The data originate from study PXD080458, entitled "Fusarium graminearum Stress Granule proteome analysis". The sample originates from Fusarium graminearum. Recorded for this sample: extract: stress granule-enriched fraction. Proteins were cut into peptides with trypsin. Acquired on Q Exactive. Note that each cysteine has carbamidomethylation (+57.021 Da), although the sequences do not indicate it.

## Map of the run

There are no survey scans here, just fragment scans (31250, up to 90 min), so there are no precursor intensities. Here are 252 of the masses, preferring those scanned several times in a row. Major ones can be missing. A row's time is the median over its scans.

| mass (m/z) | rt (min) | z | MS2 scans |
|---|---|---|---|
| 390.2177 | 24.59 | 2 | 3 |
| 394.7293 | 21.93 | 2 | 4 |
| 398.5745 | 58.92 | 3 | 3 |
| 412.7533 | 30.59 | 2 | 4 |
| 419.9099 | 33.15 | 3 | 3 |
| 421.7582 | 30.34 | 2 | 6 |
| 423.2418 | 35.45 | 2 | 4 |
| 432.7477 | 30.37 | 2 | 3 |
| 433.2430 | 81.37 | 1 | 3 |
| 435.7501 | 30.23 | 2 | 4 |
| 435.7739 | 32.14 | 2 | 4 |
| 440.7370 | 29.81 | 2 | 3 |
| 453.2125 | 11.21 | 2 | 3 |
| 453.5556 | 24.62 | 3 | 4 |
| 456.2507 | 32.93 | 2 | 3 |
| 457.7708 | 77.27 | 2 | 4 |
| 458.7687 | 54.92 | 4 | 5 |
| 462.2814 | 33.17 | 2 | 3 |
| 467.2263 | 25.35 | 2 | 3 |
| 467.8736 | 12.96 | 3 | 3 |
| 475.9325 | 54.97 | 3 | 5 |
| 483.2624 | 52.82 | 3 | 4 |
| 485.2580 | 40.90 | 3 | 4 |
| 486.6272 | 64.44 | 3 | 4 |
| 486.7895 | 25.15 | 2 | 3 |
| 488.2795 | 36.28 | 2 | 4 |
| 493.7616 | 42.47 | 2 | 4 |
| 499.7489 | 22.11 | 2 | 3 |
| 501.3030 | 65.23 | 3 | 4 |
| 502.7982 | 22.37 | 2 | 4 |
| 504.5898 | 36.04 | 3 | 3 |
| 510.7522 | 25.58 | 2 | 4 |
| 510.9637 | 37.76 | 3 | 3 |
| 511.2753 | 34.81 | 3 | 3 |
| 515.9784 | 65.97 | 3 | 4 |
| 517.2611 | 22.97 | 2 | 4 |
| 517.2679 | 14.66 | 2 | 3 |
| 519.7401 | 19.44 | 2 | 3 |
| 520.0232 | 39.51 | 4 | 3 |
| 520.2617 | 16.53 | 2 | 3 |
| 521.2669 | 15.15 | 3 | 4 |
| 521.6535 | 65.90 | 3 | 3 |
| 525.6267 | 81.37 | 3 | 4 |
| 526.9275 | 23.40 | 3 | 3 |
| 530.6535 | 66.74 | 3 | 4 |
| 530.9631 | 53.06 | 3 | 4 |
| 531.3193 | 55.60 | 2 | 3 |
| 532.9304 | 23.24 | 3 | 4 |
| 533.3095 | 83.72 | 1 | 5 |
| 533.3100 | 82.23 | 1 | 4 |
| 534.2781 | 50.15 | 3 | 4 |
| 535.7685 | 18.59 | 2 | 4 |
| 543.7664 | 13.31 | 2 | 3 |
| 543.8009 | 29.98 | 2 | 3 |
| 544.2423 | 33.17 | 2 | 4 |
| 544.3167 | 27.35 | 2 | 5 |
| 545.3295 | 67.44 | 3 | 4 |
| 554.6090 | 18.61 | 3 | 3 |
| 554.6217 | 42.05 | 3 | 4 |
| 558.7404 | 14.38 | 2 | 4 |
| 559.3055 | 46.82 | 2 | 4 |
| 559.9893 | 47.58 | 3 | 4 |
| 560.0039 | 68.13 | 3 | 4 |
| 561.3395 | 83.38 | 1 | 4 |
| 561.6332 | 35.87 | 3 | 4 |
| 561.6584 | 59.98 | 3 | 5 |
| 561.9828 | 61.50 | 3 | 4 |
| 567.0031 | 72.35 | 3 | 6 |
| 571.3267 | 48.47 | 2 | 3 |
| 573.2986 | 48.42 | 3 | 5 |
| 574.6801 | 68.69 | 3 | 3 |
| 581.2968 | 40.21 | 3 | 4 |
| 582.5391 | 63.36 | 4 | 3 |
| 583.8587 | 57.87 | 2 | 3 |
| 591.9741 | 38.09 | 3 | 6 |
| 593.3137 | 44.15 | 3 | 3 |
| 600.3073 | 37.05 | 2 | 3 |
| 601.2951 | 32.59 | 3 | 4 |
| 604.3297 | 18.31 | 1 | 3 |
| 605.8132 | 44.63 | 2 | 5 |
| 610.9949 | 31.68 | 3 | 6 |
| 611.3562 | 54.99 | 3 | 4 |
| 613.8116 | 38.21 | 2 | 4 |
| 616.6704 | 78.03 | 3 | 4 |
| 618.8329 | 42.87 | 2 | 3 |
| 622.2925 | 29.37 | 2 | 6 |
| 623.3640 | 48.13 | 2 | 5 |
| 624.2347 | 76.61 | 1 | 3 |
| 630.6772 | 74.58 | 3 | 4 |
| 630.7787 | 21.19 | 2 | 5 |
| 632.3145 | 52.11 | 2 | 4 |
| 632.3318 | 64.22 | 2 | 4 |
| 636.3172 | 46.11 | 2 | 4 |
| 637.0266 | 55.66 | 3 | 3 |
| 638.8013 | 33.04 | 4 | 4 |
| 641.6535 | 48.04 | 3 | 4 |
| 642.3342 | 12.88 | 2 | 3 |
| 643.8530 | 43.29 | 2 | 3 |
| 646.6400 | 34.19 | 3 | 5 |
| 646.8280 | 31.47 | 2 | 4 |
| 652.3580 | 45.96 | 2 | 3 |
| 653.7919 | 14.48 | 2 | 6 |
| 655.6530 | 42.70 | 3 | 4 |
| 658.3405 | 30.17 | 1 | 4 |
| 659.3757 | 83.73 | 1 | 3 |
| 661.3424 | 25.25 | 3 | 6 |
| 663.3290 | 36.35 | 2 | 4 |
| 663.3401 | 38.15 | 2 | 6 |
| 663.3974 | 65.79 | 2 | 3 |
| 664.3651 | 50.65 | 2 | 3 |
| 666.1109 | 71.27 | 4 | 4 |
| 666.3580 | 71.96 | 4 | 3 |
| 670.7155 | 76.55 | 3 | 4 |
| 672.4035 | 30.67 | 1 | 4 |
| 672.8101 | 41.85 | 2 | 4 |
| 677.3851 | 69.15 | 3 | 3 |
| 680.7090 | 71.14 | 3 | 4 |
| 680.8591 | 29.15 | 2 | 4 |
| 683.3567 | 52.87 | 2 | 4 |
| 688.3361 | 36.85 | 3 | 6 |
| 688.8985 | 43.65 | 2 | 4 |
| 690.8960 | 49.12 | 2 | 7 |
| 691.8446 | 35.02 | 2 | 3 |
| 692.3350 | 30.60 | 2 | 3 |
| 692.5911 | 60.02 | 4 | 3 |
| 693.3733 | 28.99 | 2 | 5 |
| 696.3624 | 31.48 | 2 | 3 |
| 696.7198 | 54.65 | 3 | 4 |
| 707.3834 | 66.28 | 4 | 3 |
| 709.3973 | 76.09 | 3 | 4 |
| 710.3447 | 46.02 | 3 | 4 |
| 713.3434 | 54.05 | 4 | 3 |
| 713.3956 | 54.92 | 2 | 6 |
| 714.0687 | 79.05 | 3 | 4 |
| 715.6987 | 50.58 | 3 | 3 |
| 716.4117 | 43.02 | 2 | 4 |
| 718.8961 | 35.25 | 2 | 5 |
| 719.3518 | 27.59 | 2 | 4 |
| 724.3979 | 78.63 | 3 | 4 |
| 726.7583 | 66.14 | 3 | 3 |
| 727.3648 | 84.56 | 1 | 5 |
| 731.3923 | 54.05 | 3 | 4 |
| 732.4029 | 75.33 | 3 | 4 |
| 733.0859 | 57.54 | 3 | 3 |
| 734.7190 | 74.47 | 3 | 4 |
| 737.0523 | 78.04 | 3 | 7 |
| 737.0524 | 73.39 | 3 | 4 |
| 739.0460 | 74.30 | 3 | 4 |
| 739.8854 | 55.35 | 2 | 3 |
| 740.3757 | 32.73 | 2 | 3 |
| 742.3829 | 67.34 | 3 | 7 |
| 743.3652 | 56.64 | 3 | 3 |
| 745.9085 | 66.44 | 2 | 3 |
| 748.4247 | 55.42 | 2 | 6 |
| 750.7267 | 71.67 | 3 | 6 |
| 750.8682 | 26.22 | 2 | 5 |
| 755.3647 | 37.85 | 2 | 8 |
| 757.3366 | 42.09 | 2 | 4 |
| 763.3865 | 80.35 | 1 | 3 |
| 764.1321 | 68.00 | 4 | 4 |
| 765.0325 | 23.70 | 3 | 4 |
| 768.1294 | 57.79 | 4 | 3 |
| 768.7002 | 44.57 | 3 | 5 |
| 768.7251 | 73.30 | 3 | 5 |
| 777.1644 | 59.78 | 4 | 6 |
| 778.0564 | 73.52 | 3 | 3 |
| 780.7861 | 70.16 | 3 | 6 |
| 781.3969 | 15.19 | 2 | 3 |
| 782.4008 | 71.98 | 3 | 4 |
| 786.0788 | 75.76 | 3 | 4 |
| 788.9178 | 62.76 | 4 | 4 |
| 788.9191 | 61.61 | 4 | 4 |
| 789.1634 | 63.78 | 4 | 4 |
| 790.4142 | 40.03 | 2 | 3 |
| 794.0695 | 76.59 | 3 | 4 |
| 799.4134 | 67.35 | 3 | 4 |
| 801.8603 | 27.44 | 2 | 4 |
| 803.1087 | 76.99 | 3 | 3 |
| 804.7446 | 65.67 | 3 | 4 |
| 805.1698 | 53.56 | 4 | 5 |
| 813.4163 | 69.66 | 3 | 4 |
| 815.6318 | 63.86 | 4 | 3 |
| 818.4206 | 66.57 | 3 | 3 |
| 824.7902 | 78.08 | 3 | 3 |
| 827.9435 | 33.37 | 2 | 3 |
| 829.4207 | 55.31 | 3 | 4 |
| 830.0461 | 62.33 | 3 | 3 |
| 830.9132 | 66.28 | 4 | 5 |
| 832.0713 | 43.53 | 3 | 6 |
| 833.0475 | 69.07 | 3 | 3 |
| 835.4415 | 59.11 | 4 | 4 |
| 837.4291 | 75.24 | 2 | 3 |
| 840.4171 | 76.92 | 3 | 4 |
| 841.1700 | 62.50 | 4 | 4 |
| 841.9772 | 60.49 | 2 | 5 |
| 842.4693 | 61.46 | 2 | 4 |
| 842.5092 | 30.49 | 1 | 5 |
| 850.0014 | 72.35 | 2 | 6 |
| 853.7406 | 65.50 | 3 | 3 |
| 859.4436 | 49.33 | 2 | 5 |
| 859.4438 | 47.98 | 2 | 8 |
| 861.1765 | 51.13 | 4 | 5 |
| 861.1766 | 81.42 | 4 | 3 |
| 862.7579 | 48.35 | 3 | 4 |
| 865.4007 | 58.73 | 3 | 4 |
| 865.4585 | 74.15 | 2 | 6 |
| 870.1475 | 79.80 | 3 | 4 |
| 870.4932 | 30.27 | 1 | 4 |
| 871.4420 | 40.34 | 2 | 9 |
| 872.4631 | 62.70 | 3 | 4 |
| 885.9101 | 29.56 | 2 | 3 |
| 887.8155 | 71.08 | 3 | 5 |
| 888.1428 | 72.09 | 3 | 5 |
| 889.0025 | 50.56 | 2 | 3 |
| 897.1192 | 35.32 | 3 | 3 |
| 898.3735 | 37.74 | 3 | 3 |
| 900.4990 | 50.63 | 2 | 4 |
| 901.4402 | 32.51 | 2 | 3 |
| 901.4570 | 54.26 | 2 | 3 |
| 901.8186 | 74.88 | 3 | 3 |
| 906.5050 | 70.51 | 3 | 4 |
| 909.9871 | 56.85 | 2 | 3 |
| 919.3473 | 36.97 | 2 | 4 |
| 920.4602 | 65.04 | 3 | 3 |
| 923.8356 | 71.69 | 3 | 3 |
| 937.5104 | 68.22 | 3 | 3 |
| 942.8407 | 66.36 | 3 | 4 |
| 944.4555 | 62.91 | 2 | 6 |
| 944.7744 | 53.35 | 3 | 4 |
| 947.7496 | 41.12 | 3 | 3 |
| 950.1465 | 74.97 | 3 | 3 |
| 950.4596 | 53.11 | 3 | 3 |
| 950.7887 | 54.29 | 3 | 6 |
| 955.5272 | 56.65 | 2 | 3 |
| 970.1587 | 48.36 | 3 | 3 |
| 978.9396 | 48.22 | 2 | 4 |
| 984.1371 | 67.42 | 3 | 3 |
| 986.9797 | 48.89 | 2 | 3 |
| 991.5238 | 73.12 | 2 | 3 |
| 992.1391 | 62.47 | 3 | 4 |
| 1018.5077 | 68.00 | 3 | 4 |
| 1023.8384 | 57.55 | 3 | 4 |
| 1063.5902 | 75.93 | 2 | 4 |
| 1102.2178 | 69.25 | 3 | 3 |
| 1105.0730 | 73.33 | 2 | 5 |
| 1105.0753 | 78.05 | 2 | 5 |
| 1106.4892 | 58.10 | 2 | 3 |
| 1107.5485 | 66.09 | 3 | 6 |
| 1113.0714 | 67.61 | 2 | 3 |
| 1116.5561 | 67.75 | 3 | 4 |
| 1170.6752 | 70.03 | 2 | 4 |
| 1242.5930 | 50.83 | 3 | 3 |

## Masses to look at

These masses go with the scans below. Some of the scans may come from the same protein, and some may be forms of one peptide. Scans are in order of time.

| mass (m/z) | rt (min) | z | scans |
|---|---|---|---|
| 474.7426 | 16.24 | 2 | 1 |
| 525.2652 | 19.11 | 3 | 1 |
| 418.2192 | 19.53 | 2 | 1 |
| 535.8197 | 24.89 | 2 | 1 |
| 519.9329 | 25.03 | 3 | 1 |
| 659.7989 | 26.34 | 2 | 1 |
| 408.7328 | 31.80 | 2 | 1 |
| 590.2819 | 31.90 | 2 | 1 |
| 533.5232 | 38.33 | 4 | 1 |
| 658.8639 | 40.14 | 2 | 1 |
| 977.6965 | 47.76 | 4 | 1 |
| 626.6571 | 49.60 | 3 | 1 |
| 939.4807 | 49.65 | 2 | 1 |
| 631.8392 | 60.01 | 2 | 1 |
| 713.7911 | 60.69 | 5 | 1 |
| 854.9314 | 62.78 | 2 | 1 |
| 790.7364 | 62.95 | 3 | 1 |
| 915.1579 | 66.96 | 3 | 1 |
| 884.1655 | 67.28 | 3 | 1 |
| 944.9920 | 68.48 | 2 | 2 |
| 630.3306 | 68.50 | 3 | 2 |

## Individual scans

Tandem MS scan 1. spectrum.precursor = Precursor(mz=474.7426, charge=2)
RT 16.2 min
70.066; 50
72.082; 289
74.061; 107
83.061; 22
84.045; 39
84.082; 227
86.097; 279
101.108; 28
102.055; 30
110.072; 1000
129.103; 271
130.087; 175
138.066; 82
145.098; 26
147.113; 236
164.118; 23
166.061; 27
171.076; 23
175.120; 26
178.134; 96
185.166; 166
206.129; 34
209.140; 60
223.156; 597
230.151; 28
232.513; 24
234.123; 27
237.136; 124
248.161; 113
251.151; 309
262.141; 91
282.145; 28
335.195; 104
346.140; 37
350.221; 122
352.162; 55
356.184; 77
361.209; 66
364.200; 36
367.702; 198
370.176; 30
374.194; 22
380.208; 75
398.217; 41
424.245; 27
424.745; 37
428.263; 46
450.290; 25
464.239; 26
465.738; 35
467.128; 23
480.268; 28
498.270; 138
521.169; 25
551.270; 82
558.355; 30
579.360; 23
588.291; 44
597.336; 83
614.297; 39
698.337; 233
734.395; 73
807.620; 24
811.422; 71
Fragment ions: {"147.11": "y1 +K", "248.16": "y2 +T", "335.20": "y3 +S", "464.24": "y4 +E", "551.27": "y5 +S", "698.34": "y6 +F", "811.42": "y7 +I", "251.15": "b2 +HI", "398.22": "b3 +F", "614.30": "b5 +SE", "129.10": "y1-H2O", "130.09": "y1-NH3", "230.15": "y2-H2O", "380.21": "b3-H2O", "234.12": "b4-H2O²⁺", "223.16": "a2", "465.74": "precursor-H2O²⁺", "74.06": "T immonium", "84.05": "E-H2O immonium", "84.08": "K-NH3 immonium", "86.10": "L/I immonium", "101.11": "K immonium", "102.06": "E immonium", "110.07": "H immonium"}
Best match: HIFSESTK
Certainty: high
Protein: tetrahydrofolate synthase (FUG_LOCUS541947, A0A4E9EKS4, Gibberella zeae)

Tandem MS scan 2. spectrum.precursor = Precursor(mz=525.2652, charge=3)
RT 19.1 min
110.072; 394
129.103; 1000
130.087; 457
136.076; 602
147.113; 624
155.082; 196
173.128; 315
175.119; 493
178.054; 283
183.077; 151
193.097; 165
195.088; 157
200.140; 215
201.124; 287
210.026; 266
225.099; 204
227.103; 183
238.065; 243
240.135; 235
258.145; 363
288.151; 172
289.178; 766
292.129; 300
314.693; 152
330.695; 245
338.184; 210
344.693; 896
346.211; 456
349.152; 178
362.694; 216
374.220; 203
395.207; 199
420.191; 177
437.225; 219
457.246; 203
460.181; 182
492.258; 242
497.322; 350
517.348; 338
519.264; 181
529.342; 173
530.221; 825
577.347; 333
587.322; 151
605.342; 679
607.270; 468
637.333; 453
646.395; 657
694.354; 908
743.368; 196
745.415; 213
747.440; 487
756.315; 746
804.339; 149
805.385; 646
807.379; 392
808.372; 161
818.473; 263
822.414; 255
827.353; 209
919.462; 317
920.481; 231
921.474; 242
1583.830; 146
Fragment ions: {"147.11": "y1 +K", "346.21": "y3 +AQ", "637.33": "y5 +YQ", "694.35": "y6 +G", "822.41": "y7 +Q", "201.12": "b2 +LS", "338.18": "b3 +H", "395.21": "b4 +G", "492.26": "b5 +P", "605.34": "b6 +I", "129.10": "y1-H2O", "130.09": "y1-NH3", "258.15": "y2-NH3", "457.25": "y4-NH3", "805.39": "y7-NH3", "173.13": "a2", "577.35": "a6", "519.26": "precursor-H2O³⁺", "349.15": "int. QGY", "420.19": "int. GYQA", "110.07": "H immonium", "136.08": "Y immonium"}
Best match: LSHGPIM[+15.9949]QGYQAQK
Certainty: high
Protein: Chromosome 1, complete genome (FG00860.1, I1RBE3, Gibberella zeae)

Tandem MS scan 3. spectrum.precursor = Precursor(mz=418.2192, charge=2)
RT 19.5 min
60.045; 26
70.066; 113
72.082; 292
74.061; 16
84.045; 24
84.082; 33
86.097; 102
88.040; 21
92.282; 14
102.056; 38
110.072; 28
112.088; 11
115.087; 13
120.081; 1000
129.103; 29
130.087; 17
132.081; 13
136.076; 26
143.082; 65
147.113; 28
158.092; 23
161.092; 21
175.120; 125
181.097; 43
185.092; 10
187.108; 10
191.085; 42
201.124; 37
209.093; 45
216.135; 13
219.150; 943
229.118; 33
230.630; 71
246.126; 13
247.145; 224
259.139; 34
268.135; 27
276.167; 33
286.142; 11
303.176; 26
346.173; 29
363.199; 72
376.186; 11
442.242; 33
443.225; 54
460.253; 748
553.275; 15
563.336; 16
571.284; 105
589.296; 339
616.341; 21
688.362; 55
Fragment ions: {"175.12": "y1 +R", "276.17": "y2 +T", "363.20": "y3 +S", "460.25": "y4 +P", "230.63": "y4²⁺", "589.30": "y5 +E", "688.36": "y6 +V", "247.15": "b2 +FV", "376.19": "b3 +E", "158.09": "y1-NH3", "259.14": "y2-NH3", "346.17": "y3-NH3", "442.24": "y4-H2O", "443.23": "y4-NH3", "571.28": "y5-H2O", "219.15": "a2", "185.09": "int. PS", "201.12": "int. VE-CO", "229.12": "int. VE", "286.14": "int. PST", "60.05": "S immonium", "70.07": "P immonium", "72.08": "V immonium", "74.06": "T immonium", "84.05": "E-H2O immonium", "102.06": "E immonium", "112.09": "R-NH3 immonium", "120.08": "F immonium"}
Best match: FVEPSTR
Certainty: high
Protein: tetrahydrofolate synthase (FUG_LOCUS541947, A0A4E9EKS4, Gibberella zeae)

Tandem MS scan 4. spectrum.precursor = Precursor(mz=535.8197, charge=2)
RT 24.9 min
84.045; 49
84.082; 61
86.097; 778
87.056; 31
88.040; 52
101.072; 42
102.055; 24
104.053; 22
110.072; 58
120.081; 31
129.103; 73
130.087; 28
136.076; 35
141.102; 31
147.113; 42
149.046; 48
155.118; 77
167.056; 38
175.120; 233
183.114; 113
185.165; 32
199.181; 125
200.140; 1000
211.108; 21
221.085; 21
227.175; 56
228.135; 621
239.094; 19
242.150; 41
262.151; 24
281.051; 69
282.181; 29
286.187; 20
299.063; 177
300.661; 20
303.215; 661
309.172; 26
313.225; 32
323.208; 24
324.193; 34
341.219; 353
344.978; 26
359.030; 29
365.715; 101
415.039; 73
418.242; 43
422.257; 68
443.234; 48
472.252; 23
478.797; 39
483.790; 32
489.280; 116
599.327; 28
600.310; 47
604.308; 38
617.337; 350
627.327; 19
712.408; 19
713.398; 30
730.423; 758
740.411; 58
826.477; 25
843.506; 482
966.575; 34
Fragment ions: {"175.12": "y1 +R", "303.22": "y2 +K", "418.24": "y3 +D", "489.28": "y4 +A", "617.34": "y5 +Q", "309.17": "y5²⁺", "730.42": "y6 +I", "365.72": "y6²⁺", "843.51": "y7 +I", "422.26": "y7²⁺", "478.80": "y8²⁺ +L", "228.14": "b2 +NL", "341.22": "b3 +I", "286.19": "y2-NH3", "472.25": "y4-NH3", "599.33": "y5-H2O", "600.31": "y5-NH3", "300.66": "y5-NH3²⁺", "712.41": "y6-H2O", "713.40": "y6-NH3", "826.48": "y7-NH3", "211.11": "b2-NH3", "323.21": "b3-H2O", "324.19": "b3-NH3", "87.06": "a1", "200.14": "a2", "313.23": "a3", "199.18": "int. LI-CO", "227.18": "int. LI", "242.15": "int. IQ", "84.05": "Q-NH3 immonium", "84.08": "K-NH3 immonium", "86.10": "L/I immonium", "88.04": "D immonium", "101.07": "Q immonium"}
Best match: NLIIQADKR
Certainty: high
Protein: Vacuolar protein-sorting-associated protein 24 (FUG_LOCUS296753, A0A2H3H3H6, Gibberella zeae)

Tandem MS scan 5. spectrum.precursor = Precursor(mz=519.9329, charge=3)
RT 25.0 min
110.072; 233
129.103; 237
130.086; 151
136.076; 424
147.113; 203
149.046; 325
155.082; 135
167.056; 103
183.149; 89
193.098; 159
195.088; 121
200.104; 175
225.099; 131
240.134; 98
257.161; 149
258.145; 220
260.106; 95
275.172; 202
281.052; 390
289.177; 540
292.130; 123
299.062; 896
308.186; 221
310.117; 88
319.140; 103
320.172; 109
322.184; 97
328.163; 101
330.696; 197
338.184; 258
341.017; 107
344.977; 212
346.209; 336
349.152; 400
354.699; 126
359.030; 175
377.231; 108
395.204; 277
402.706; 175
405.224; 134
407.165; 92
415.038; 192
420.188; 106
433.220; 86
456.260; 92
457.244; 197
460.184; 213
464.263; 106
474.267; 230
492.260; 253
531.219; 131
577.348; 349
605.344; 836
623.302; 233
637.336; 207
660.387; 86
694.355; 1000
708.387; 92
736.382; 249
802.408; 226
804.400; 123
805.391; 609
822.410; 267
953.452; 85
Relative to scan 2, the neutral mass is about 16.00 Da lighter. Recurring here: scan 2's b4, b5, b6, y1, y3, y5, y6 and y7.
Fragment ions: {"147.11": "y1 +K", "275.17": "y2 +Q", "346.21": "y3 +A", "474.27": "y4 +Q", "637.34": "y5 +Y", "694.36": "y6 +G", "822.41": "y7 +Q", "953.45": "y8 +M", "338.18": "b3 +LSH", "395.20": "b4 +G", "492.26": "b5 +P", "605.34": "b6 +I", "736.38": "b7 +M", "129.10": "y1-H2O", "130.09": "y1-NH3", "257.16": "y2-H2O", "258.15": "y2-NH3", "456.26": "y4-H2O", "457.24": "y4-NH3", "805.39": "y7-NH3", "320.17": "b3-H2O", "464.26": "a5", "577.35": "a6", "708.39": "a7", "155.08": "int. GP", "195.09": "int. HG", "200.10": "int. QA", "225.10": "int. SH", "260.11": "int. MQ", "292.13": "int. YQ", "328.16": "int. QAQ", "349.15": "int. QGY", "405.22": "int. HGPI", "420.19": "int. GYQA", "110.07": "H immonium", "136.08": "Y immonium"}
Best match: LSHGPIMQGYQAQK
Certainty: high
Protein: Chromosome 1, complete genome (FG00860.1, I1RBE3, Gibberella zeae)

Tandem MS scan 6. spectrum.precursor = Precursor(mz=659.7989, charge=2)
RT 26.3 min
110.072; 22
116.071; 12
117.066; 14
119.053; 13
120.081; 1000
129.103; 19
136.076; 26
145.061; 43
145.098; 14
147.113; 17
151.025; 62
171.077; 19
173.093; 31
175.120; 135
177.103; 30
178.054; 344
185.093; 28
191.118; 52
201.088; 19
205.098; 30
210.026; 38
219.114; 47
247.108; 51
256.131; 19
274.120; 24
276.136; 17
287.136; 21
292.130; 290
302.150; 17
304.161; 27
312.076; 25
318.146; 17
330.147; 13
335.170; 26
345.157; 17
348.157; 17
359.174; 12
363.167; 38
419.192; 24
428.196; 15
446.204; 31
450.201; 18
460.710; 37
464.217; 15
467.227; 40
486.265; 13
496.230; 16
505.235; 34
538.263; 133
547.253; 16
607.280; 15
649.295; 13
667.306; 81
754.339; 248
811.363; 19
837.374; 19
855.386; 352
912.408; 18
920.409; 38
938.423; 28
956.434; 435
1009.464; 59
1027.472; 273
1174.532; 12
Fragment ions: {"175.12": "y1 +R", "304.16": "y2 +E", "467.23": "y3 +Y", "538.26": "y4 +A", "667.31": "y5 +E", "754.34": "y6 +S", "855.39": "y7 +T", "428.20": "y7²⁺", "956.43": "y8 +T", "1027.47": "y9 +A", "1174.53": "y10 +F", "145.06": "b2 +SG", "292.13": "b3 +F", "363.17": "b4 +A", "464.22": "b5 +T", "287.14": "y2-NH3", "450.20": "y3-NH3", "649.30": "y5-H2O", "837.37": "y7-H2O", "419.19": "y7-H2O²⁺", "938.42": "y8-H2O", "1009.46": "y9-H2O", "505.24": "y9-H2O²⁺", "607.28": "y11-H2O²⁺", "274.12": "b3-H2O", "345.16": "b4-H2O", "446.20": "b5-H2O", "547.25": "b6-H2O", "117.07": "a2", "335.17": "a4", "145.10": "int. AT-CO", "173.09": "int. AT", "177.10": "int. GF-CO", "191.12": "int. FA-CO", "201.09": "int. EA", "205.10": "int. GF", "219.11": "int. FA", "276.14": "int. GFA", "120.08": "F immonium", "136.08": "Y immonium"}
Best match: SGFATTSEAYER
Certainty: high
Protein: Chromosome 4, complete genome (FG09688.1, A0A098DTE3, Gibberella zeae)

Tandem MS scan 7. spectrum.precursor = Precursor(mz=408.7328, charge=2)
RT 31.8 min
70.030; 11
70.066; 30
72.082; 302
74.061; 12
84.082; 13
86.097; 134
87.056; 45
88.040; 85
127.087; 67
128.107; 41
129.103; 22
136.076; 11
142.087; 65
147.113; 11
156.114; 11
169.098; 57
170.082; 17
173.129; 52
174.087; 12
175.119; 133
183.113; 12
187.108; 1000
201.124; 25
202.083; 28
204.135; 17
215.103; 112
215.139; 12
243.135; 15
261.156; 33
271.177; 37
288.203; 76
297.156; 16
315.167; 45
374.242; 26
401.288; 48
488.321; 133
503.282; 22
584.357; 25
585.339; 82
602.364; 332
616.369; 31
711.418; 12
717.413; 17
Fragment ions: {"175.12": "y1 +R", "288.20": "y2 +I", "401.29": "y3 +L", "488.32": "y4 +S", "602.36": "y5 +N", "215.10": "b2 +DV", "271.18": "y2-NH3", "584.36": "y5-H2O", "585.34": "y5-NH3", "88.04": "a1", "187.11": "a2", "174.09": "int. NS-CO", "202.08": "int. NS", "297.16": "int. NSL-H2O", "315.17": "int. NSL", "72.08": "V immonium", "86.10": "L/I immonium", "87.06": "N immonium"}
Best match: DVNSLIR
Certainty: high
Protein: Vacuolar protein-sorting-associated protein 24 (FUG_LOCUS296753, A0A2H3H3H6, Gibberella zeae)
Probably co-isolated: VTLELGGK [z=2] - y1 147.11, b2 201.12, y2 204.14, y3 261.16, y4 374.24, y5 503.28, y6 616.37, y7 717.41

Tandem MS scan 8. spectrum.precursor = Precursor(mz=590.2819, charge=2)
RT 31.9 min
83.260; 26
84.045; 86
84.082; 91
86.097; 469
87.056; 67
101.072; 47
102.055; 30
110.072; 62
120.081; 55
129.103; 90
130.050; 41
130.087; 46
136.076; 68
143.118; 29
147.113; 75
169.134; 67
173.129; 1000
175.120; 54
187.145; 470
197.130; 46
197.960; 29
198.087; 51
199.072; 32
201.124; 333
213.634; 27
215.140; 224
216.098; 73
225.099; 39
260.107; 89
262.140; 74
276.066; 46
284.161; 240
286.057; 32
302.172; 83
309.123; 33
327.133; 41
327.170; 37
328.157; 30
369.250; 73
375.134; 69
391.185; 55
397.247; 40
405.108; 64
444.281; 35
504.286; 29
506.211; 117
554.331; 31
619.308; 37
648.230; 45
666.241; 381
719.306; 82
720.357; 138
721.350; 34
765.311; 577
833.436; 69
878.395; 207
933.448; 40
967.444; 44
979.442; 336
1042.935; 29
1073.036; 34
Fragment ions: -
Best match: unidentified

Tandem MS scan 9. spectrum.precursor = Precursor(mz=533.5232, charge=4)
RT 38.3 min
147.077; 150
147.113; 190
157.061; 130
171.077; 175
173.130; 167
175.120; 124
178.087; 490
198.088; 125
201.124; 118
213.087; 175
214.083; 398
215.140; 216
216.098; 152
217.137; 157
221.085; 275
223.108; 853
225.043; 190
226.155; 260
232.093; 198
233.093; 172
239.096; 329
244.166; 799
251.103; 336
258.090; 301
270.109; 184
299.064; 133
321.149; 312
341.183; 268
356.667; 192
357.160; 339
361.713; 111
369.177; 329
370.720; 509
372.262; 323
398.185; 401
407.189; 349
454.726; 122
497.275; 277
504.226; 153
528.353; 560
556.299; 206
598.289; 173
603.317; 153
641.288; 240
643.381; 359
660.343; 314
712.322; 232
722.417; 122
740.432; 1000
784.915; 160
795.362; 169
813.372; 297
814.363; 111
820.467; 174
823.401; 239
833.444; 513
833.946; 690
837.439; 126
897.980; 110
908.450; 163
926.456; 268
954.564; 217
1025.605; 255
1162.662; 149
Fragment ions: {"147.11": "y1 +K", "244.17": "y2 +P", "372.26": "y3 +K", "528.35": "y5 +GV", "643.38": "y6 +D", "740.43": "y7 +P", "370.72": "y7²⁺", "954.56": "y9 +TL", "1025.61": "y10 +A", "1162.66": "y11 +H", "784.92": "y14²⁺ +CVF", "833.44": "y15²⁺ +P", "251.10": "b2 +YS", "226.16": "y2-H2O", "722.42": "y7-H2O", "361.71": "y7-H2O²⁺", "233.09": "b2-H2O", "223.11": "a2", "198.09": "int. SGA-H2O", "214.08": "int. SSG-H2O", "216.10": "int. SGA", "232.09": "int. SSG", "270.11": "int. PDG", "357.16": "int. PCV", "369.18": "int. PDGV", "497.28": "int. PDGVK", "504.23": "int. PCVF", "641.29": "int. PCVFH", "712.32": "int. PCVFHA", "833.95": "y15²⁺ iso1"}
Best match: YSSGAPCVFHATLPDGVKPK
Certainty: high
Protein: tetrahydrofolate synthase (FUG_LOCUS541947, A0A4E9EKS4, Gibberella zeae)

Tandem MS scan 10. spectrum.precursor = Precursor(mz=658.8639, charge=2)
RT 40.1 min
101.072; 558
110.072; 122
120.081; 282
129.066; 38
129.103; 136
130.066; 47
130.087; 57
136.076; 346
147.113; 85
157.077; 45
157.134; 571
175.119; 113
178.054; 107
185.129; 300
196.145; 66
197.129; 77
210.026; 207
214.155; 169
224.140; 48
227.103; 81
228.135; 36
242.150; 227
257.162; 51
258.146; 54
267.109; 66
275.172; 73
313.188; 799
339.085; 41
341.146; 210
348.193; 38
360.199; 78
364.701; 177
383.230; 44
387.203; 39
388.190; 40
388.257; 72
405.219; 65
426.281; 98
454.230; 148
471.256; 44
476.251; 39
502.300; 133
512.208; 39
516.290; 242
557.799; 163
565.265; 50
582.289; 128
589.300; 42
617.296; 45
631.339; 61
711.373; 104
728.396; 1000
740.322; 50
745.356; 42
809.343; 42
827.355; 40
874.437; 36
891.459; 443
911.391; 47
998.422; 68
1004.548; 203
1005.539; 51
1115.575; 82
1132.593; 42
Fragment ions: {"147.11": "y1 +K", "275.17": "y2 +Q", "388.26": "y3 +L", "502.30": "y4 +N", "631.34": "y5 +E", "728.40": "y6 +P", "364.70": "y6²⁺", "891.46": "y7 +Y", "1004.55": "y8 +L", "1132.59": "y9 +Q", "185.13": "b2 +AI", "313.19": "b3 +Q", "129.10": "y1-H2O", "130.09": "y1-NH3", "257.16": "y2-H2O", "258.15": "y2-NH3", "711.37": "y6-NH3", "874.44": "y7-NH3", "1115.58": "y9-NH3", "557.80": "y9-H2O²⁺", "157.13": "a2", "214.16": "int. IQ-CO", "227.10": "int. PE", "228.14": "int. NL", "242.15": "int. IQ", "341.15": "int. PEN", "454.23": "int. PENL", "582.29": "int. PENLQ", "101.07": "Q immonium", "136.08": "Y immonium"}
Best match: AIQLYPENLQK
Certainty: high
Protein: Chromosome 4, complete genome (FG09688.1, A0A098DTE3, Gibberella zeae)

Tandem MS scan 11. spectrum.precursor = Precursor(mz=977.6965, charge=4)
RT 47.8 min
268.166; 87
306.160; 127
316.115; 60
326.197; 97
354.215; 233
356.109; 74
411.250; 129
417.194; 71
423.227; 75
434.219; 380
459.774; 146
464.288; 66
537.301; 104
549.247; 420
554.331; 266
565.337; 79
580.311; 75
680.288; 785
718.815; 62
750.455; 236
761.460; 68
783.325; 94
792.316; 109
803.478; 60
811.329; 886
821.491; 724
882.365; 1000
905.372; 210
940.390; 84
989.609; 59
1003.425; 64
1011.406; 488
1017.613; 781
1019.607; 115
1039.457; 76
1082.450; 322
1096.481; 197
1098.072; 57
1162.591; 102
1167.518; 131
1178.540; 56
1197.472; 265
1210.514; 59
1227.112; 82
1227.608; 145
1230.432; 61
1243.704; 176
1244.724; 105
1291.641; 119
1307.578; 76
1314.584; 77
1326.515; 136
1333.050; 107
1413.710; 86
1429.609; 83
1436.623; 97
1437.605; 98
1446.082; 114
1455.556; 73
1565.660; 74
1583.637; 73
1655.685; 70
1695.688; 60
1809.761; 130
Fragment ions: {"306.16": "y2 +MR", "434.22": "y3 +Q", "549.25": "y4 +D", "680.29": "y5 +M", "811.33": "y6 +M", "882.37": "y7 +A", "1011.41": "y8 +E", "1082.45": "y9 +A", "1197.47": "y10 +D", "1326.52": "y11 +E", "1455.56": "y12 +E", "1333.05": "y22²⁺", "1446.08": "y24²⁺ +PE", "354.22": "b3 +KQP", "554.33": "b5 +SL", "326.20": "b6²⁺ +P", "750.46": "b7 +V", "821.49": "b8 +A", "411.25": "b8²⁺", "459.77": "b9²⁺ +P", "1017.61": "b10 +V", "1243.70": "b12 +PE", "1098.07": "b20²⁺", "1162.59": "b21²⁺ +E", "1227.11": "b22²⁺ +E", "1291.64": "b23²⁺ +E", "417.19": "y3-NH3", "537.30": "b5-NH3", "803.48": "b8-H2O", "268.17": "int. PVA", "316.12": "int. EDA", "423.23": "int. PVPE", "464.29": "int. PVAPV", "565.34": "int. PSLPVA", "580.31": "int. PEPQK", "1227.61": "b22²⁺ iso1"}
Best match: KQPSLPVAPVPEPQKPQEEDEEEEDAEAMMDQMR
Certainty: high
Protein: Vacuolar protein-sorting-associated protein 24 (FUG_LOCUS296753, A0A2H3H3H6, Gibberella zeae)

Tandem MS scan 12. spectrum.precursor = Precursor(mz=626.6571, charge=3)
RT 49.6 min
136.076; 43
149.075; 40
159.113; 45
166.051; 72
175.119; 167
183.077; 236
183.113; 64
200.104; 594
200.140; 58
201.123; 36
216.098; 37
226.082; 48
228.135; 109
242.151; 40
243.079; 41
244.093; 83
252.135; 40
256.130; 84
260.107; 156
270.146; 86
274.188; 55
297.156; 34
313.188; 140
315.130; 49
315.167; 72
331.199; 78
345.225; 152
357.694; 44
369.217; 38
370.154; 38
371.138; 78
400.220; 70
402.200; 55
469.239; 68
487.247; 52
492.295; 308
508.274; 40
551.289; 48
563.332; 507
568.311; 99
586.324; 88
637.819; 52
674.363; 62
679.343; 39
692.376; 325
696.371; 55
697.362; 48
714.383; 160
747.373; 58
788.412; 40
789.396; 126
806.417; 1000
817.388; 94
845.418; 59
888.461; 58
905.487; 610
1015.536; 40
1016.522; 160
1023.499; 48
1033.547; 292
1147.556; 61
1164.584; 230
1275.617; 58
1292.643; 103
Fragment ions: {"175.12": "y1 +R", "274.19": "y2 +V", "345.23": "y3 +A", "492.30": "y4 +F", "563.33": "y5 +A", "692.38": "y6 +E", "806.42": "y7 +N", "905.49": "y8 +V", "1033.55": "y9 +Q", "1164.58": "y10 +M", "1292.64": "y11 +Q", "200.10": "b2 +AQ", "313.19": "b3 +L", "400.22": "b4 +S", "586.32": "b6 +SV", "714.38": "b7 +Q", "845.42": "b8 +M", "674.36": "y6-H2O", "788.41": "y7-H2O", "789.40": "y7-NH3", "888.46": "y8-NH3", "1015.54": "y9-H2O", "1016.52": "y9-NH3", "508.27": "y9-H2O²⁺", "1147.56": "y10-NH3", "1275.62": "y11-NH3", "637.82": "y11-H2O²⁺", "183.08": "b2-NH3", "469.24": "b5-H2O", "568.31": "b6-H2O", "183.11": "int. LS-H2O", "200.14": "int. VQ-CO", "201.12": "int. LS", "216.10": "int. NE-CO", "226.08": "int. NE-H2O", "228.14": "int. VQ", "242.15": "int. QL", "244.09": "int. NE", "260.11": "int. QM", "297.16": "int. SVQ-H2O", "315.13": "int. NEA", "315.17": "int. SVQ", "402.20": "int. SSVQ"}
Best match: AQLSSVQMQVNEAFAVR
Certainty: high
Protein: Vacuolar protein-sorting-associated protein 24 (FUG_LOCUS296753, A0A2H3H3H6, Gibberella zeae)

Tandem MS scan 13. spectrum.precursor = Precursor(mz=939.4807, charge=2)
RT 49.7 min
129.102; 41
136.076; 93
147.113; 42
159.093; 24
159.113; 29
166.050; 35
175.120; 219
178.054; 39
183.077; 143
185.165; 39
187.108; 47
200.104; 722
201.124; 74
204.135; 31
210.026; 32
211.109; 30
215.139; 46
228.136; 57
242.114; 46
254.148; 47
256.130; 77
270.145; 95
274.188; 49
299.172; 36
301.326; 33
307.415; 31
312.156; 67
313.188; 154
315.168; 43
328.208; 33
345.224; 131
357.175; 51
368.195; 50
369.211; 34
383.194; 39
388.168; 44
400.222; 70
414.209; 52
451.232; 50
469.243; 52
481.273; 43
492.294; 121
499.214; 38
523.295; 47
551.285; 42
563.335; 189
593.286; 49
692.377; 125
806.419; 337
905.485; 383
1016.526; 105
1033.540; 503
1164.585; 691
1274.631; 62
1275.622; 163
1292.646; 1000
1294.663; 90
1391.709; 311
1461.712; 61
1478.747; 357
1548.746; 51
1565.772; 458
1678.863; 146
The same neutral mass as scan 12, in a different charge state and at about the same time. Shared peaks include scan 12's y4, y5, y6, y7, y8, y9, y10 and y11.
Fragment ions: {"175.12": "y1 +R", "274.19": "y2 +V", "345.22": "y3 +A", "492.29": "y4 +F", "563.34": "y5 +A", "692.38": "y6 +E", "806.42": "y7 +N", "905.49": "y8 +V", "1033.54": "y9 +Q", "1164.59": "y10 +M", "1292.65": "y11 +Q", "1391.71": "y12 +V", "1478.75": "y13 +S", "1565.77": "y14 +S", "1678.86": "y15 +L", "200.10": "b2 +AQ", "313.19": "b3 +L", "400.22": "b4 +S", "1016.53": "y9-NH3", "1274.63": "y11-H2O", "1275.62": "y11-NH3", "1461.71": "y13-NH3", "1548.75": "y14-NH3", "183.08": "b2-NH3", "383.19": "b4-NH3", "469.24": "b5-H2O", "159.11": "int. SV-CO", "187.11": "int. SV", "201.12": "int. LS", "228.14": "int. VQ", "315.17": "int. SVQ", "388.17": "int. QMQ"}
Best match: AQLSSVQMQVNEAFAVR
Certainty: high
Protein: Vacuolar protein-sorting-associated protein 24 (FUG_LOCUS296753, A0A2H3H3H6, Gibberella zeae)

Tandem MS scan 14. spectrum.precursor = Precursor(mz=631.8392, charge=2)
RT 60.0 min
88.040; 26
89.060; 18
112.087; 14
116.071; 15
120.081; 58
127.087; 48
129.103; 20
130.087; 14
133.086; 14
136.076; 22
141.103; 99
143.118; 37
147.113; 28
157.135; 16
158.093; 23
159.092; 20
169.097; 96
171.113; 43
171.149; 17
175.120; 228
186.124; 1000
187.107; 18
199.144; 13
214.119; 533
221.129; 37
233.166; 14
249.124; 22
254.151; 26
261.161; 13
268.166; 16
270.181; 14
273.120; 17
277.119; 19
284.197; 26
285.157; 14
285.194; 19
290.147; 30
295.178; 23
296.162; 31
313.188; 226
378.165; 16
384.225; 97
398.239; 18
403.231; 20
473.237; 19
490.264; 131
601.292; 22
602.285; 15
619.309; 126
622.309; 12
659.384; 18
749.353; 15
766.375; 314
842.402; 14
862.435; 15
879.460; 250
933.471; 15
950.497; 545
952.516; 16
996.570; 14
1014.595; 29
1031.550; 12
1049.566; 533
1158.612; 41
Fragment ions: {"175.12": "y1 +R", "290.15": "y2 +D", "403.23": "y3 +L", "490.26": "y4 +S", "619.31": "y5 +E", "766.38": "y6 +F", "879.46": "y7 +L", "950.50": "y8 +A", "1049.57": "y9 +V", "214.12": "b2 +NV", "313.19": "b3 +V", "384.23": "b4 +A", "158.09": "y1-NH3", "273.12": "y2-NH3", "473.24": "y4-NH3", "601.29": "y5-H2O", "602.29": "y5-NH3", "749.35": "y6-NH3", "862.44": "y7-NH3", "933.47": "y8-NH3", "1031.55": "y9-H2O", "295.18": "b3-H2O", "296.16": "b3-NH3", "186.12": "a2", "285.19": "a3", "143.12": "int. VA-CO", "171.11": "int. VA", "171.15": "int. VV-CO", "199.14": "int. VV", "233.17": "int. LF-CO", "249.12": "int. FE-CO", "261.16": "int. LF", "270.18": "int. VVA", "277.12": "int. FE", "284.20": "int. VAL", "88.04": "D immonium", "112.09": "R-NH3 immonium", "120.08": "F immonium"}
Best match: NVVALFESLDR
Certainty: high
Protein: Chromosome 4, complete genome (FG09688.1, A0A098DTE3, Gibberella zeae)

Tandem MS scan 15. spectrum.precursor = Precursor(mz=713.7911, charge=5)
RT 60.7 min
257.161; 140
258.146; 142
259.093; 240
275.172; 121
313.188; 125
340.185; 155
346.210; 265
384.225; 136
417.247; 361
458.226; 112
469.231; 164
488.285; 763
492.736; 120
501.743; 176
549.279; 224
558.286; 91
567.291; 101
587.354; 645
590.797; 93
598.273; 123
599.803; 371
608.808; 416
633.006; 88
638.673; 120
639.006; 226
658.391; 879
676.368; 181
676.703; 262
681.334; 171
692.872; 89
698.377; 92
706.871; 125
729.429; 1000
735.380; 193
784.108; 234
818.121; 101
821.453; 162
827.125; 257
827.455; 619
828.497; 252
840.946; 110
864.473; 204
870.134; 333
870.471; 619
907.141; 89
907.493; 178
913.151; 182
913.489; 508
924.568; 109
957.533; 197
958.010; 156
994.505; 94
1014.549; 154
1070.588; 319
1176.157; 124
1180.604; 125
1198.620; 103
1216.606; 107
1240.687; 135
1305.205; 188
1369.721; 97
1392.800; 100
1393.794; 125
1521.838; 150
Fragment ions: {"275.17": "y2 +QK", "346.21": "y3 +A", "417.25": "y4 +A", "488.29": "y5 +A", "587.35": "y6 +V", "658.39": "y7 +A", "729.43": "y8 +A", "828.50": "y9 +V", "957.53": "y10 +E", "567.29": "b5", "681.33": "b6 +N", "458.23": "b8²⁺ +PH", "501.74": "b9²⁺ +S", "558.29": "b10²⁺ +I", "1216.61": "b11 +T", "608.81": "b11²⁺", "706.87": "b13²⁺ +PV", "735.38": "b14²⁺ +G", "638.67": "b18³⁺", "676.37": "b19³⁺ +I", "1070.59": "b20²⁺ +L", "784.11": "b22³⁺ +PL", "827.13": "b23³⁺ +E", "870.13": "b24³⁺ +E", "913.15": "b25³⁺ +E", "257.16": "y2-H2O", "258.15": "y2-NH3", "549.28": "b5-H2O", "492.74": "b9-H2O²⁺", "599.80": "b11-H2O²⁺", "259.09": "int. EE", "313.19": "int. AAVA", "340.19": "int. PLE", "469.23": "int. PLEE", "598.27": "int. PLEEE", "639.01": "b18³⁺ iso1", "676.70": "b19³⁺ iso1", "827.46": "b23³⁺ iso1", "870.47": "b24³⁺ iso1", "913.49": "b25³⁺ iso1"}
Best match: SHTQINPHSITPVGPLPHILPLEEEVAAVAAAQK
Certainty: high
Protein: Chromosome 4, complete genome (FG09688.1, A0A098DTE3, Gibberella zeae)

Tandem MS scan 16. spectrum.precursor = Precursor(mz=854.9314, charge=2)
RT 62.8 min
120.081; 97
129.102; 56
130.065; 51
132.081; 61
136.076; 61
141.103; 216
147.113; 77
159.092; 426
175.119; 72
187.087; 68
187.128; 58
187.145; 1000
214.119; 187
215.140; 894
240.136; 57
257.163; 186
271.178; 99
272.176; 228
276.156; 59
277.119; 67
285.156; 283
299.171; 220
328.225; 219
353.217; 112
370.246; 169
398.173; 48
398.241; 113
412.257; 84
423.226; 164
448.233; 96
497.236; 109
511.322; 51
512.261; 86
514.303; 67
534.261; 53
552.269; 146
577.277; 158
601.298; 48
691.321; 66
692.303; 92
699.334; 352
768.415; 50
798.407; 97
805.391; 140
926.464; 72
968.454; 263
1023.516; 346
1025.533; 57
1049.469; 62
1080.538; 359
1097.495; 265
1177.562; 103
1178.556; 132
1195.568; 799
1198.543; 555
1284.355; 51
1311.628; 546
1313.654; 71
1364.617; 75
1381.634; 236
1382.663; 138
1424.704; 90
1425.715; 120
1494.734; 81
Fragment ions: {"175.12": "y1 +R", "448.23": "y3 +LC", "577.28": "y4 +E", "692.30": "y5 +D", "805.39": "y6 +L", "968.45": "y7 +Y", "1097.50": "y8 +E", "1198.54": "y9 +T", "1311.63": "y10 +L", "1424.70": "y11 +I", "214.12": "b3 +VGG", "285.16": "b4 +A", "398.24": "b5 +I", "511.32": "b6 +L", "129.10": "a2", "257.16": "a4", "370.25": "a5", "299.17": "int. GGAI", "328.23": "int. ILT", "136.08": "Y immonium", "1425.72": "y11 iso1"}
Best match: VGGAILTEYLDELCR
Certainty: high
Protein: acetylglutamate kinase (FUG_LOCUS723, A0A2H3G6Q9, Gibberella zeae)

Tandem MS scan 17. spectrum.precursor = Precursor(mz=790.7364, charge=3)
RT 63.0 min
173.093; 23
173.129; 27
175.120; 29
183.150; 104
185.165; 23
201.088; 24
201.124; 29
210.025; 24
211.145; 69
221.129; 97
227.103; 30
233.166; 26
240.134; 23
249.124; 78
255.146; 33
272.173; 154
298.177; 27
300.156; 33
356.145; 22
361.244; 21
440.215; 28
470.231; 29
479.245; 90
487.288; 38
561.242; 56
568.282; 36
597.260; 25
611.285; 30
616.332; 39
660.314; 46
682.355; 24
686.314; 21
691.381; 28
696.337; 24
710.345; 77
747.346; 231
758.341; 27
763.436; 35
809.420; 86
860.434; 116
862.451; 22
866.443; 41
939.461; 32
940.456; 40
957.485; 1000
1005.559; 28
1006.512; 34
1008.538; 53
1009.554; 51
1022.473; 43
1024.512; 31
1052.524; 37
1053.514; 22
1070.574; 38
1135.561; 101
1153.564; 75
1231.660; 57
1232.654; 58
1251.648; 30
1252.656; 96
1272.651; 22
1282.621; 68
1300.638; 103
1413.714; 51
Fragment ions: {"175.12": "y1 +R", "272.17": "y2 +P", "561.24": "y4 +CE", "660.31": "y5 +V", "747.35": "y6 +S", "860.43": "y7 +L", "957.49": "y8 +P", "479.25": "y8²⁺", "1070.57": "y9 +I", "201.12": "b2 +LS", "611.29": "b6", "710.35": "b7 +V", "809.42": "b8 +V", "866.44": "b9 +G", "1052.52": "b10 +W", "1153.56": "b11 +T", "1300.64": "b12 +F", "1413.71": "b13 +I", "255.15": "y2-NH3", "939.46": "y8-H2O", "940.46": "y8-NH3", "356.15": "b4-NH3", "1135.56": "b11-H2O", "568.28": "b11-H2O²⁺", "1282.62": "b12-H2O", "173.13": "a2", "682.36": "a7", "183.15": "int. IP-CO", "211.15": "int. IP", "221.13": "int. TF-CO", "227.10": "int. EP", "249.12": "int. TF", "298.18": "int. PLS"}
Best match: LSN[+0.9840]GTHVVGWTFIPLSVCEPR
Certainty: fairly high
Protein: tetrahydrofolate synthase (FUG_LOCUS541947, A0A4E9EKS4, Gibberella zeae)

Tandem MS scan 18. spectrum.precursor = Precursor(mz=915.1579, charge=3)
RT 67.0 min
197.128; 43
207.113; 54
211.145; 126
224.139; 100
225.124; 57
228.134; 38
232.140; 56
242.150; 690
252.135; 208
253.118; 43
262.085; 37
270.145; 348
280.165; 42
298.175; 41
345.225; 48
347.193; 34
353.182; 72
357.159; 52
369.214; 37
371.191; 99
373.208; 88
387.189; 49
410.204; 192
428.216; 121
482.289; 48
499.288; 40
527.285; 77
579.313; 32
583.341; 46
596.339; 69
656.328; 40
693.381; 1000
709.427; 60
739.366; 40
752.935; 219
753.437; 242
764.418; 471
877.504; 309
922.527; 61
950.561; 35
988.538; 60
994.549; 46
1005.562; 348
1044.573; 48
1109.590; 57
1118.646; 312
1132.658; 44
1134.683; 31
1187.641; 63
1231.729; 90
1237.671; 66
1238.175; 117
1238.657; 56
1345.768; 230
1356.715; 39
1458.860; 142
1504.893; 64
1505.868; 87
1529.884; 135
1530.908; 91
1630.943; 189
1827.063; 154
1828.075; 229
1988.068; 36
Fragment ions: -
Best match: unassigned

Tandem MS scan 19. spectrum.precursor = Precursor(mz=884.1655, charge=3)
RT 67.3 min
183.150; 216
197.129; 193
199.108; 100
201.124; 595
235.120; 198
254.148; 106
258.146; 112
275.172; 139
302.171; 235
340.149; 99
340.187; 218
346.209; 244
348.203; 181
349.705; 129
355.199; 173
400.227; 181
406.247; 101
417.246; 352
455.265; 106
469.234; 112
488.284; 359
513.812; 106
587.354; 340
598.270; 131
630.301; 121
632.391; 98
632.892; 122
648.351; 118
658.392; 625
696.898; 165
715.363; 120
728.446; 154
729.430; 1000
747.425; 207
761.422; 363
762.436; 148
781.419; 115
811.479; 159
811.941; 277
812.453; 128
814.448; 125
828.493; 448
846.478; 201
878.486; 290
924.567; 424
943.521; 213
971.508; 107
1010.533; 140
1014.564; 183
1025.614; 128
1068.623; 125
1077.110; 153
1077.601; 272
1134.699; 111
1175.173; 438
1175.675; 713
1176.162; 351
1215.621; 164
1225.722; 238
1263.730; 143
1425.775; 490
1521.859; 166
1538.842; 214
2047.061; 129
Relative to scan 15, this peptide measures about 914.44 Da lighter. The peaks in common include scan 15's y2, y3, y4, y5, y6, y7, y8 and y9.
Fragment ions: {"275.17": "y2 +QK", "346.21": "y3 +A", "417.25": "y4 +A", "488.28": "y5 +A", "587.35": "y6 +V", "658.39": "y7 +A", "729.43": "y8 +A", "828.49": "y9 +V", "1215.62": "y12 +EEE", "1425.78": "y14 +PL", "1538.84": "y15 +L", "943.52": "y18²⁺ +PHI", "1077.11": "y21²⁺ +GPL", "1175.17": "y23²⁺ +PV", "201.12": "b2 +SI", "302.17": "b3 +T", "1225.72": "b12", "258.15": "y2-NH3", "400.23": "y4-NH3", "811.48": "y9-NH3", "761.42": "y15-NH3²⁺", "878.49": "precursor-NH3³⁺", "197.13": "int. PV", "199.11": "int. TP", "235.12": "int. PH", "254.15": "int. PVG", "340.19": "int. PLE", "348.20": "int. LPH", "355.20": "int. TPVG", "598.27": "int. PLEEE", "1175.68": "y23²⁺ iso1"}
Best match: SITPVGPLPHILPLEEEVAAVAAAQK
Certainty: high
Protein: Chromosome 4, complete genome (FG09688.1, A0A098DTE3, Gibberella zeae)

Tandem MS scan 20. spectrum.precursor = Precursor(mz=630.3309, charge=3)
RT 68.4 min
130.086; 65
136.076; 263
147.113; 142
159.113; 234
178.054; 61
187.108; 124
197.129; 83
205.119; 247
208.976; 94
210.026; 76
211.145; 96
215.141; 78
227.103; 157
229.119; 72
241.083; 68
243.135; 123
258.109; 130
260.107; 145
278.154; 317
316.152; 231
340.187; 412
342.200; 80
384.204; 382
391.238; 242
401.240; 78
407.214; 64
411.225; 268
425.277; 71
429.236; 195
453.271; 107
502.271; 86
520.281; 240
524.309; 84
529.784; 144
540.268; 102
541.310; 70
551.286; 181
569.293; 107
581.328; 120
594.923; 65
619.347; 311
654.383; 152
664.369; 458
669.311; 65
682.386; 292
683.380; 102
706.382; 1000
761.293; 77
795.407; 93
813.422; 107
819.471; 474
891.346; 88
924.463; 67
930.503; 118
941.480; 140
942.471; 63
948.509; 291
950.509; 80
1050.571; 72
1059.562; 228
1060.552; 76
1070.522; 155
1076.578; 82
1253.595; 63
Fragment ions: {"147.11": "y1 +K", "278.15": "y2 +M", "391.24": "y3 +L", "520.28": "y4 +E", "619.35": "y5 +V", "706.38": "y6 +S", "819.47": "y7 +L", "948.51": "y8 +E", "1076.58": "y9 +Q", "211.15": "b2 +LP", "340.19": "b3 +E", "453.27": "b4 +L", "524.31": "b5 +A", "581.33": "b6 +G", "813.42": "b8 +TM", "941.48": "b9 +Q", "1070.52": "b10 +E", "130.09": "y1-NH3", "502.27": "y4-H2O", "930.50": "y8-H2O", "529.78": "y9-H2O²⁺", "664.37": "b7-H2O", "795.41": "b8-H2O", "425.28": "a4", "159.11": "int. SV-CO", "187.11": "int. SV", "215.14": "int. EL-CO", "227.10": "int. PE", "229.12": "int. VE", "243.14": "int. EL", "258.11": "int. QE", "260.11": "int. MQ", "316.15": "int. SVE", "411.23": "int. PELA", "429.24": "int. ELSV", "569.29": "int. PELAGT"}
Best match: LPELAGTMQELSVELMK
Certainty: fairly high
Protein: Vacuolar protein-sorting-associated protein 24 (FUG_LOCUS296753, A0A2H3H3H6, Gibberella zeae)

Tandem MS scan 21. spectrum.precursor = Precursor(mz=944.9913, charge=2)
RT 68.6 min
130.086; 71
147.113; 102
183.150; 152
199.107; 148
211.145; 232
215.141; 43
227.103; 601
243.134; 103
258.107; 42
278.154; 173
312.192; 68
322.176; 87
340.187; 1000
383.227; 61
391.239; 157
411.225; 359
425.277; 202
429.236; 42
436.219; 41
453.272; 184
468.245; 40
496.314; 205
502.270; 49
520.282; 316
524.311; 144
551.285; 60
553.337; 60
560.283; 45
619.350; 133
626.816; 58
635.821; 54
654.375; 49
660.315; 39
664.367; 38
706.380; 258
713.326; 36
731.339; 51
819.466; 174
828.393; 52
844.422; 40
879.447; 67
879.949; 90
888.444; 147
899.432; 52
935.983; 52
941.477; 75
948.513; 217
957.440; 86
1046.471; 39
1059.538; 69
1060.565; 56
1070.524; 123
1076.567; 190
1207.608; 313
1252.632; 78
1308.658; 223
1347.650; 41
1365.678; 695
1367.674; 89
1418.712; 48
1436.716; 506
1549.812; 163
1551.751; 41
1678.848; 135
Same neutral mass as scan 20, in a different charge state and at about the same time. Shared peaks include scan 20's y2, y3, y4, y5, y6, y7, y8 and y9.
Fragment ions: {"147.11": "y1 +K", "278.15": "y2 +M", "391.24": "y3 +L", "520.28": "y4 +E", "619.35": "y5 +V", "706.38": "y6 +S", "819.47": "y7 +L", "948.51": "y8 +E", "1076.57": "y9 +Q", "1207.61": "y10 +M", "1308.66": "y11 +T", "1365.68": "y12 +G", "1436.72": "y13 +A", "1549.81": "y14 +L", "1678.85": "y15 +E", "888.44": "y16²⁺ +P", "211.15": "b2 +LP", "340.19": "b3 +E", "453.27": "b4 +L", "524.31": "b5 +A", "941.48": "b9", "1070.52": "b10 +E", "130.09": "y1-NH3", "502.27": "y4-H2O", "1059.54": "y9-NH3", "1418.71": "y13-H2O", "879.45": "y16-H2O²⁺", "322.18": "b3-H2O", "664.37": "b7-H2O", "1252.63": "b12-H2O", "183.15": "a2", "312.19": "a3", "425.28": "a4", "496.31": "a5", "935.98": "precursor-H2O²⁺", "199.11": "int. PE-CO", "215.14": "int. EL-CO", "227.10": "int. PE", "243.13": "int. EL", "258.11": "int. QE", "411.23": "int. PELA", "429.24": "int. ELSV", "468.25": "int. PELAG", "879.95": "y16-H2O²⁺ iso1"}
Best match: LPELAGTMQELSVELMK
Certainty: high
Protein: Vacuolar protein-sorting-associated protein 24 (FUG_LOCUS296753, A0A2H3H3H6, Gibberella zeae)

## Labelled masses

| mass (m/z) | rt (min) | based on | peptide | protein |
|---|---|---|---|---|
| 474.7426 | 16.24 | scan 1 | HIFSESTK | tetrahydrofolate synthase (A0A4E9EKS4) |
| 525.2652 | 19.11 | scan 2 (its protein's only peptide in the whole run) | LSHGPIM[+15.9949]QGYQAQK | Chromosome 1, complete genome (I1RBE3) (rests on one peptide) |
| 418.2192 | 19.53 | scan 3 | FVEPSTR | tetrahydrofolate synthase (A0A4E9EKS4) |
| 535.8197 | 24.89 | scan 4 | NLIIQADKR | Vacuolar protein-sorting-associated protein 24 (A0A2H3H3H6) |
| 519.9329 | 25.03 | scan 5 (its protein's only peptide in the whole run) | LSHGPIMQGYQAQK | Chromosome 1, complete genome (I1RBE3) (rests on one peptide) |
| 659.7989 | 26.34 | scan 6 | SGFATTSEAYER | Chromosome 4, complete genome (A0A098DTE3) |
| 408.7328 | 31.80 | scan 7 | DVNSLIR | Vacuolar protein-sorting-associated protein 24 (A0A2H3H3H6) |
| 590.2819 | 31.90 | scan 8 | unknown | - |
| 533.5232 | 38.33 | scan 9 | YSSGAPCVFHATLPDGVKPK | tetrahydrofolate synthase (A0A4E9EKS4) |
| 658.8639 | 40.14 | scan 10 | AIQLYPENLQK | Chromosome 4, complete genome (A0A098DTE3) |
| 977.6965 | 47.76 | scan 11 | KQPSLPVAPVPEPQKPQEEDEEEEDAEAMMDQMR | Vacuolar protein-sorting-associated protein 24 (A0A2H3H3H6) |
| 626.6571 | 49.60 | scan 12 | AQLSSVQMQVNEAFAVR | Vacuolar protein-sorting-associated protein 24 (A0A2H3H3H6) |
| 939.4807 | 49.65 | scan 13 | AQLSSVQMQVNEAFAVR | Vacuolar protein-sorting-associated protein 24 (A0A2H3H3H6) |
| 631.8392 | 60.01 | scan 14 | NVVALFESLDR | Chromosome 4, complete genome (A0A098DTE3) |
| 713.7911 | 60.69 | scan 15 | SHTQINPHSITPVGPLPHILPLEEEVAAVAAAQK | Chromosome 4, complete genome (A0A098DTE3) |
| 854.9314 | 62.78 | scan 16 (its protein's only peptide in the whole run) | VGGAILTEYLDELCR | acetylglutamate kinase (A0A2H3G6Q9) (rests on one peptide) |
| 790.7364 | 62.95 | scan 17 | LSN[+0.9840]GTHVVGWTFIPLSVCEPR | tetrahydrofolate synthase (A0A4E9EKS4) |
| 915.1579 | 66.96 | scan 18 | unknown | - |
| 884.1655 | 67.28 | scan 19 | SITPVGPLPHILPLEEEVAAVAAAQK | Chromosome 4, complete genome (A0A098DTE3) |
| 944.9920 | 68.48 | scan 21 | LPELAGTMQELSVELMK | Vacuolar protein-sorting-associated protein 24 (A0A2H3H3H6) |
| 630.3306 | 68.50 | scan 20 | LPELAGTMQELSVELMK | Vacuolar protein-sorting-associated protein 24 (A0A2H3H3H6) |

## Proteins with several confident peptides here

- Scans 1, 3, 9 and 17: 4 peptides of tetrahydrofolate synthase (FUG_LOCUS541947, A0A4E9EKS4, Gibberella zeae). These scans cover residues 43-69, 124-131 and 226-246 of its 846 residues.
- Scans 4, 7, 11, 12, 13, 20 and 21: 5 peptides of Vacuolar protein-sorting-associated protein 24 (FUG_LOCUS296753, A0A2H3H3H6, Gibberella zeae). These scans cover residues 47-55, 92-108, 123-146 and 187-220 of its 228 residues.
- Scans 6, 10, 14, 15 and 19: 5 peptides of Chromosome 4, complete genome (FG09688.1, A0A098DTE3, Gibberella zeae). These scans cover residues 218-228, 248-270 and 355-388 of its 389 residues.